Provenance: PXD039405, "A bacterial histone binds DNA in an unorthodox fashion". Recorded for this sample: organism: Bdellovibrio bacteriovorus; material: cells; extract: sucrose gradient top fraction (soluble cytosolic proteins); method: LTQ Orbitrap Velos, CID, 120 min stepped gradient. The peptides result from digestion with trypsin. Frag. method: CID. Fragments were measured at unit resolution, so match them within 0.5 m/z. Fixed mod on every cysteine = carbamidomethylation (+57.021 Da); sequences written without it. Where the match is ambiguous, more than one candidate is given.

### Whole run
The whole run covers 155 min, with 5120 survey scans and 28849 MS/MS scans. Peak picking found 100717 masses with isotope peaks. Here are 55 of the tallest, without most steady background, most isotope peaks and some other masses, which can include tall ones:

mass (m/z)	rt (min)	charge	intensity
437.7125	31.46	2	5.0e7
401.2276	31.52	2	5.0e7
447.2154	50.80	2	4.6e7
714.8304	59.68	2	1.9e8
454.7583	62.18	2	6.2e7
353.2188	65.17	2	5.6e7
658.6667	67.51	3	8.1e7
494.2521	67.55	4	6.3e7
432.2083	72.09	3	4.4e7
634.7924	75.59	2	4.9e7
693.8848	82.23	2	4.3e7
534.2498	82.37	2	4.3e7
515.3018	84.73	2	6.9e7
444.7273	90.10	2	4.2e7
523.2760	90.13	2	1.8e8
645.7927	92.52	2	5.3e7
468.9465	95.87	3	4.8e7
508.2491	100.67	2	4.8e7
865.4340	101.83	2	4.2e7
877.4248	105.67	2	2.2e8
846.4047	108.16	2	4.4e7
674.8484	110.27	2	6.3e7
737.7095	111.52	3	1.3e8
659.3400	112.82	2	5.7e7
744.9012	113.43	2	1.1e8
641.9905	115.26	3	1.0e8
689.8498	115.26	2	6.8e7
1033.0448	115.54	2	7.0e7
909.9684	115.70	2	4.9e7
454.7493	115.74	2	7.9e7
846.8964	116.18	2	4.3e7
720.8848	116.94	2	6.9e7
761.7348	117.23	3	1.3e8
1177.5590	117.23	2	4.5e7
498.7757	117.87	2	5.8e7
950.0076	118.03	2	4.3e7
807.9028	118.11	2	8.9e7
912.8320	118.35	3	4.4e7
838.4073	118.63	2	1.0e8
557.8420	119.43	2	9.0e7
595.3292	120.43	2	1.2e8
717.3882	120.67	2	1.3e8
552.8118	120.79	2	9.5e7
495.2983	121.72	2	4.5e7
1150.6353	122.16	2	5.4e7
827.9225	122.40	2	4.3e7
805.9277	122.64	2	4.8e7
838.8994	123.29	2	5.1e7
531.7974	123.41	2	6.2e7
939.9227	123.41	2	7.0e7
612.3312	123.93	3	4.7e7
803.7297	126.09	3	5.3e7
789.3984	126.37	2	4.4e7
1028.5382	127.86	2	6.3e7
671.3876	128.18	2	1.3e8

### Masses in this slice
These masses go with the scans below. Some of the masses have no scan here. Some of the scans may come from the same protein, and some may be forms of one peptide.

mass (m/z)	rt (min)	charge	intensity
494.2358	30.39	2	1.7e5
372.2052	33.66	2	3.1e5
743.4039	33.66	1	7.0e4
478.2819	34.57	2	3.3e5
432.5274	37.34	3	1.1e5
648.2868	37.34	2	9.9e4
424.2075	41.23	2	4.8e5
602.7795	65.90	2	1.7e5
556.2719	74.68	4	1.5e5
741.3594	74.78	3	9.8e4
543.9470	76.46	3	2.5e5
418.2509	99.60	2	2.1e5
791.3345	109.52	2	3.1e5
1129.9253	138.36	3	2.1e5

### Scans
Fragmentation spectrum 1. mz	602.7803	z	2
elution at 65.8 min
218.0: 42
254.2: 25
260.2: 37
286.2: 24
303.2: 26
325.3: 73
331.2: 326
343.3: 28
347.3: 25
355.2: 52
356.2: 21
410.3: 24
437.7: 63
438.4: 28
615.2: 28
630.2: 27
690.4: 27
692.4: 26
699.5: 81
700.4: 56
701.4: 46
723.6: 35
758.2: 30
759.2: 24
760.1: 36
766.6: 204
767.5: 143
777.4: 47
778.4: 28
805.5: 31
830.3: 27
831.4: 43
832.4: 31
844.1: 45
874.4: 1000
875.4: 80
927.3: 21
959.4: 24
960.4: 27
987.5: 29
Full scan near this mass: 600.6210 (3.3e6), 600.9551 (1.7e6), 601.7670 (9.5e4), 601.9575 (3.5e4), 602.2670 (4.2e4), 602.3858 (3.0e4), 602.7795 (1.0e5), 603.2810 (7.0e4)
Assignment: CGLPSDEGELK, probability 0.99
Source protein: Peptide methionine sulfoxide reductase MsrB (msrB, Q6MPT4)
Peak assignments:
y2+: 260.2
y6+: 690.4
y7+: 777.4
y8+: 874.4
y8++: 437.7
y9+: 987.5
b2+: 218.0
b3+: 331.2
b6+: 630.2
b4-H2O+: 410.3
b9-H2O+: 927.3
a3+: 303.2
y7+ M+1: 778.4
y8+ M+1: 875.4

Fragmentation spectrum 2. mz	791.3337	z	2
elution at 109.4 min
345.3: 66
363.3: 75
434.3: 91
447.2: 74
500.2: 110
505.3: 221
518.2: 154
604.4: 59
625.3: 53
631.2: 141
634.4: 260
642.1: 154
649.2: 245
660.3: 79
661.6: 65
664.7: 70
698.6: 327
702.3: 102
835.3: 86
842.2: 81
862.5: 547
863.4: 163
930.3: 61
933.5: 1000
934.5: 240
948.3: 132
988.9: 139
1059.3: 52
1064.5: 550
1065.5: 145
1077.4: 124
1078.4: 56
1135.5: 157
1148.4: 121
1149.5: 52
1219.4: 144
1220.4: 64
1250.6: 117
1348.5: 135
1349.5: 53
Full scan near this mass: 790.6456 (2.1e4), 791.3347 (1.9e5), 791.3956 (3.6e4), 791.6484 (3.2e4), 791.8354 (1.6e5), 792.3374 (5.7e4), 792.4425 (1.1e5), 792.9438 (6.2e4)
Assignment: DSEDAMADLEAAESK, probability 0.99
Source protein: Type 2 DNA topoisomerase 6 subunit B (top6B, Q6MJB6)
Peak assignments:
y3+: 363.3
y4+: 434.3
y5+: 505.3
y6+: 634.4
y8+: 862.5
y9+: 933.5
y10+: 1064.5
y11+: 1135.5
y12+: 1250.6
b4+: 447.2
b5+: 518.2
b6+: 649.2
b8+: 835.3
b9+: 948.3
b10+: 1077.4
b11+: 1148.4
b12+: 1219.4
b13+: 1348.5
y3-H2O+: 345.3
b5-H2O+: 500.2
b6-H2O+: 631.2
b7-H2O+: 702.3
b9-H2O+: 930.3
b10-H2O+: 1059.3
y8+ M+1: 863.4
y9+ M+1: 934.5
y10+ M+1: 1065.5
b10+ M+1: 1078.4
b11+ M+1: 1149.5
b12+ M+1: 1220.4
b13+ M+1: 1349.5

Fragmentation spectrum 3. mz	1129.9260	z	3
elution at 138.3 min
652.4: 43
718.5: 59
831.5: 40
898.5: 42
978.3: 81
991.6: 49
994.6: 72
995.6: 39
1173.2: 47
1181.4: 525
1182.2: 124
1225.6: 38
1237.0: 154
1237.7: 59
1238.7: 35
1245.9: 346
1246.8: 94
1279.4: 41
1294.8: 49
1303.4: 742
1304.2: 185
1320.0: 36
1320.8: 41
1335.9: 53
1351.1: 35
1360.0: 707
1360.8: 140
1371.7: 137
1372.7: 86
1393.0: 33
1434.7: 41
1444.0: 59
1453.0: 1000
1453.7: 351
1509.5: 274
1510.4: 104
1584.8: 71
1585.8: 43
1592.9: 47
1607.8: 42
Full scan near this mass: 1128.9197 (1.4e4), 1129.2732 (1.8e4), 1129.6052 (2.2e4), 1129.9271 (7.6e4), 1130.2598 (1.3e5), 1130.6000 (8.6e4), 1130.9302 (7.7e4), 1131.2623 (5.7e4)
Assignment: SSPVIWIDEPLPVRVDNVFDDYILNSSIGK, probability 0.99
Source protein: tRNA 2-selenouridine synthase (selU, Q6MK43)
Peak assignments:
y7+: 718.5
y8+: 831.5
y9+: 994.6
y12+: 1371.7
y14+: 1584.8
y17++: 978.3
y21++: 1181.4
y22++: 1245.9
y23++: 1303.4
y24++: 1360.0
y25++: 1453.0
y26++: 1509.5
b8+: 898.5
b22++: 1279.4
b23++: 1335.9
b28++: 1592.9
y13-NH3+: 1453.7
y22-H2O++: 1237.0
y9+ M+1: 995.6
y12+ M+1: 1372.7
y14+ M+1: 1585.8

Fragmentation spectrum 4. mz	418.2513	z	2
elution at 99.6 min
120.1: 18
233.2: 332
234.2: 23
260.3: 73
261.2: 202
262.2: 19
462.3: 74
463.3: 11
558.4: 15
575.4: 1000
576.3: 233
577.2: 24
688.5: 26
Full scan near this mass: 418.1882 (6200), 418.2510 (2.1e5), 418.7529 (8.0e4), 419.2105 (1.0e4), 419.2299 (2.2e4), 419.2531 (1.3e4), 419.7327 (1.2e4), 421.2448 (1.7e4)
Assignment: FILSDLK, probability 0.99
Source protein: Lipoprotein releasing system transmembrane protein (lolC, Q6MMY1)
Peak assignments:
y2+: 260.3
y4+: 462.3
y5+: 575.4
y6+: 688.5
b2+: 261.2
a2+: 233.2
y4+ M+1: 463.3

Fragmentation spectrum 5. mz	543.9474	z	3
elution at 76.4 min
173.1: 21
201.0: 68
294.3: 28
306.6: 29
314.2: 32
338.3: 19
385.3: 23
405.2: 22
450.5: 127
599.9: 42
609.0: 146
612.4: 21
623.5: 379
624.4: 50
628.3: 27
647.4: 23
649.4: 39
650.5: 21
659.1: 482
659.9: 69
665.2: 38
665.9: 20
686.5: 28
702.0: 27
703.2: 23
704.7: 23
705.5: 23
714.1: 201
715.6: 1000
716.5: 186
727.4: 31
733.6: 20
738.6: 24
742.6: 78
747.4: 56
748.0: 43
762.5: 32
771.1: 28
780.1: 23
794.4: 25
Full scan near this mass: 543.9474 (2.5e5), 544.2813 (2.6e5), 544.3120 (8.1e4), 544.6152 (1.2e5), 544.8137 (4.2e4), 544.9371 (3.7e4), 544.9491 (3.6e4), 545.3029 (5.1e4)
Assignment: AELAYLNHAELSGNK, probability 0.99
Source protein: tRNA 2-selenouridine synthase (selU, Q6MK43)
Peak assignments:
y4+: 405.2
y6+: 647.4
y11++: 623.5
y12++: 659.1
y13++: 715.6
y14++: 780.1
b2+: 201.0
b3+: 314.2
b4+: 385.3
b14++: 742.6
a2+: 173.1

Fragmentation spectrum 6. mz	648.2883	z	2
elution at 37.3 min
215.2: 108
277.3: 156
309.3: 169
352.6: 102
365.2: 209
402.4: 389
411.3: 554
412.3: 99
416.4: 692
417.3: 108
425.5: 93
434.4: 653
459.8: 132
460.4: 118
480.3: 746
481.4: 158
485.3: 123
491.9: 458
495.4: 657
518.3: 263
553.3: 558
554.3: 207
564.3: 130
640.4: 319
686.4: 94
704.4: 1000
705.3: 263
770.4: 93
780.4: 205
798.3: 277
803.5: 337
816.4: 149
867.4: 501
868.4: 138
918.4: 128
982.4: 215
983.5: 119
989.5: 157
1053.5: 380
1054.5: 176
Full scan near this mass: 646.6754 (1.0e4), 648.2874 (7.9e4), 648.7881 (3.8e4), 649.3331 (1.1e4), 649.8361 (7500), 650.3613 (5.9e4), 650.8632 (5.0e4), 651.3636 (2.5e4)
Assignment: EIADYSHGM(+15.99)TR, probability 0.99
Source protein: Peptide methionine sulfoxide reductase MsrB (msrB, Q6MPT4)
Peak assignments:
y4+: 480.3
y5++: 309.3
y6+: 704.4
y7+: 867.4
y7++: 434.4
y8+: 982.4
y8++: 491.9
y9+: 1053.5
b7+: 816.4
y6-H2O+: 686.4
y9-H2O++: 518.3
b4-H2O+: 411.3
b7-H2O+: 798.3
a2+: 215.2
a5+: 564.3
b4-H2O+ M+1: 412.3
y4+ M+1: 481.4
y6+ M+1: 705.3
y7+ M+1: 868.4
y8+ M+1: 983.5
y9+ M+1: 1054.5

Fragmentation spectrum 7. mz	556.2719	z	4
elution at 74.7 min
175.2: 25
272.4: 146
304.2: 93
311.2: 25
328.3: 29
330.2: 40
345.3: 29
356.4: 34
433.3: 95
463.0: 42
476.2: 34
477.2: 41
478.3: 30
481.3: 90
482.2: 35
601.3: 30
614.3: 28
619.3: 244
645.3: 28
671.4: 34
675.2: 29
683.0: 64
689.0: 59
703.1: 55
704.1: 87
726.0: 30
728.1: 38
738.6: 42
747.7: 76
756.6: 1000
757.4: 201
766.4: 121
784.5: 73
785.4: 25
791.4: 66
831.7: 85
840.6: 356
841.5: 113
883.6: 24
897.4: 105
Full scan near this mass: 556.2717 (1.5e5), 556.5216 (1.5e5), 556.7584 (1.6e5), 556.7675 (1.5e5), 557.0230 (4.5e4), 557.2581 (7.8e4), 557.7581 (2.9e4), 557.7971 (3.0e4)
Assignment: ASSSNSHLGHVFDDGPAPTGLR, probability 0.99
Source protein: Peptide methionine sulfoxide reductase MsrB (msrB, Q6MPT4)
Peak assignments:
y1+: 175.2
y3+: 345.3
y5++: 272.4
y7++: 356.4
y9+: 883.6
b7+: 671.4
b8+: 784.5
b14++: 728.1
b15++: 756.6
b17++: 840.6
y3-NH3+: 328.3
b8-H2O+: 766.4
b8+ M+1: 785.4

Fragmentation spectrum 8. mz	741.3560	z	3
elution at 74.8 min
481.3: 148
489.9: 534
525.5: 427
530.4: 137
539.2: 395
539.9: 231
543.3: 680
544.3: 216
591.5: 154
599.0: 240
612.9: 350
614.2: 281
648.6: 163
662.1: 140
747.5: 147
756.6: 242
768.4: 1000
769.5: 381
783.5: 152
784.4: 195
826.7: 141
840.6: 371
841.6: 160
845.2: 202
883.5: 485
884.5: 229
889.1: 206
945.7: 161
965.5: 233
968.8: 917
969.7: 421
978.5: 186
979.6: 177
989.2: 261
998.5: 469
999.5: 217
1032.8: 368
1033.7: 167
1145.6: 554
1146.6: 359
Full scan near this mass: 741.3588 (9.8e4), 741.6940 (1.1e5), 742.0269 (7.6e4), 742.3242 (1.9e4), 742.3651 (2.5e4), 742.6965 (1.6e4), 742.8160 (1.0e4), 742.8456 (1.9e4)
The same neutral mass as scan 7, at another charge and at about the same time. Shared peaks include scan 7's b8+, b15++, b17++ and y9+.
Assignment: ASSSNSHLGHVFDDGPAPTGLR, probability 0.99
Source protein: Peptide methionine sulfoxide reductase MsrB (msrB, Q6MPT4)
Peak assignments:
y5+: 543.3
y8+: 768.4
y9+: 883.5
y10+: 998.5
y11+: 1145.6
y16++: 845.2
y18++: 945.7
y19++: 989.2
y20++: 1032.8
b8+: 784.4
b10+: 978.5
b10++: 489.9
b11++: 539.2
b12++: 612.9
b15++: 756.6
b17++: 840.6
b18++: 889.1
b11-H2O++: 530.4
b15-H2O++: 747.5
y5+ M+1: 544.3
y8+ M+1: 769.5
y9+ M+1: 884.5
y10+ M+1: 999.5
y11+ M+1: 1146.6

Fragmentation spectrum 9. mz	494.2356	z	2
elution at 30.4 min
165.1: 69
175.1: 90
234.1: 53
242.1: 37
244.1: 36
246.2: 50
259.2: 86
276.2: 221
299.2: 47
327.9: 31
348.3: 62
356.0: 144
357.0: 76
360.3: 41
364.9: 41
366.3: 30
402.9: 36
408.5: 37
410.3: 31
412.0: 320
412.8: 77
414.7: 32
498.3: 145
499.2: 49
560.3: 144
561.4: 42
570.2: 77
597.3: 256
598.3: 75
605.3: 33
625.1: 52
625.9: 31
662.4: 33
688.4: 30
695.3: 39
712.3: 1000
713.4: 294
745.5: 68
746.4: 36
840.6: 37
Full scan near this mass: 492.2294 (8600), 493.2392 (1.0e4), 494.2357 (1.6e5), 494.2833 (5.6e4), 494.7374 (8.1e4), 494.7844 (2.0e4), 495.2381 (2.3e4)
Assignment: FQDVDHAR, probability 0.99
Source protein: Lipoprotein releasing system transmembrane protein (lolC, Q6MMY1)
Peak assignments:
y1+: 175.1
y2+: 246.2
y4+: 498.3
y5+: 597.3
y5++: 299.2
y6+: 712.3
y7+: 840.6
b2+: 276.2
b5+: 605.3
y3-NH3+: 366.3
y6-NH3+: 695.3
y7-H2O++: 412.0
b2-NH3+: 259.2
y4+ M+1: 499.2
y5+ M+1: 598.3
y6+ M+1: 713.4

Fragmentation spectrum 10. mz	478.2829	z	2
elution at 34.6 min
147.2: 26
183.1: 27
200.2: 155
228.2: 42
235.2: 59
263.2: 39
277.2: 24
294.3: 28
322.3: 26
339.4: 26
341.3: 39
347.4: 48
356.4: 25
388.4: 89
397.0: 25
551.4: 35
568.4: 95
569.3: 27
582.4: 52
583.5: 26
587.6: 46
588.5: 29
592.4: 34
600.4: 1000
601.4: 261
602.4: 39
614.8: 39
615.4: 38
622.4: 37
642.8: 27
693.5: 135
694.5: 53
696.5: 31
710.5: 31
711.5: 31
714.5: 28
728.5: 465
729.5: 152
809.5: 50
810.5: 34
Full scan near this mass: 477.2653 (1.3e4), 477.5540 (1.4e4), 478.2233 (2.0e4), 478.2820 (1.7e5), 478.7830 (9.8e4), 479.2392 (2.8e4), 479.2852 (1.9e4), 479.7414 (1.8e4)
Assignment: NIKPDQLK, probability 0.99
Source protein: tRNA 2-selenouridine synthase (selU, Q6MK43)
Peak assignments:
y1+: 147.2
y3+: 388.4
y5+: 600.4
y6+: 728.5
b2+: 228.2
b3+: 356.4
b5+: 568.4
b6+: 696.5
b7+: 809.5
y5-H2O+: 582.4
y6-H2O+: 710.5
y6-NH3+: 711.5
b3-NH3+: 339.4
b5-NH3+: 551.4
a2+: 200.2
b5+ M+1: 569.3
y5+ M+1: 601.4
y6+ M+1: 729.5

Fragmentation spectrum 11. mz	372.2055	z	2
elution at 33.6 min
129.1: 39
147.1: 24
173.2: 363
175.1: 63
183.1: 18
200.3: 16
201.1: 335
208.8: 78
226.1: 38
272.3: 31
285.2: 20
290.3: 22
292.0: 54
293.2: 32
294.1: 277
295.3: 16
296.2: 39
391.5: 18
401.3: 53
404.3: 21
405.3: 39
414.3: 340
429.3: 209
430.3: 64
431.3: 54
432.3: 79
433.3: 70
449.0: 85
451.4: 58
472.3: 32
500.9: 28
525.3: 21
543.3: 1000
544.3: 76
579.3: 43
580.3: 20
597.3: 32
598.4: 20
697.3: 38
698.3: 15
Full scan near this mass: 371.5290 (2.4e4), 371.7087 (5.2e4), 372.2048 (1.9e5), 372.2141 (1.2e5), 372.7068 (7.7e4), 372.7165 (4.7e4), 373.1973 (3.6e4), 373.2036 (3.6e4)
Assignment: SLEAAPR, probability 0.95
Source protein: tRNA 2-selenouridine synthase (selU, Q6MK43)
Peak assignments:
y1+: 175.1
y4+: 414.3
y5+: 543.3
b2+: 201.1
b4+: 401.3
b5+: 472.3
y5-H2O+: 525.3
b2-H2O+: 183.1
a2+: 173.2
y5+ M+1: 544.3

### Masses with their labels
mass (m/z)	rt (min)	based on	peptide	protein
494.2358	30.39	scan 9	FQDVDHAR	lolC
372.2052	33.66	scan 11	SLEAAPR	selU
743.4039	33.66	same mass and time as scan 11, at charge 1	SLEAAPR	selU
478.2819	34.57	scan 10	NIKPDQLK	selU
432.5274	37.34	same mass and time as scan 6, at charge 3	EIADYSHGM(+15.99)TR	msrB
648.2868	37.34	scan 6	EIADYSHGM(+15.99)TR	msrB
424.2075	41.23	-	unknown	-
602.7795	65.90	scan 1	CGLPSDEGELK	msrB
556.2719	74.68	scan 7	ASSSNSHLGHVFDDGPAPTGLR	msrB
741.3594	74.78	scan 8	ASSSNSHLGHVFDDGPAPTGLR	msrB
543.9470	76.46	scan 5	AELAYLNHAELSGNK	selU
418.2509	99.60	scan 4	FILSDLK	lolC
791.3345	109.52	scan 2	DSEDAMADLEAAESK	top6B
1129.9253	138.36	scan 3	SSPVIWIDEPLPVRVDNVFDDYILNSSIGK	selU

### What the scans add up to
- Scans 1, 6, 7 and 8: 3 peptides of Peptide methionine sulfoxide reductase MsrB (msrB, Q6MPT4). These scans cover residues 8-18, 87-97 and 102-123 of its 138 residues.
- Scans 3, 5, 10 and 11: 4 peptides of tRNA 2-selenouridine synthase (selU, Q6MK43). These scans cover residues 5-12, 241-277 and 322-336 of its 379 residues.
- Scans 4 and 9: 2 peptides of Lipoprotein releasing system transmembrane protein (lolC, Q6MMY1). These scans cover residues 200-206 and 225-232 of its 405 residues.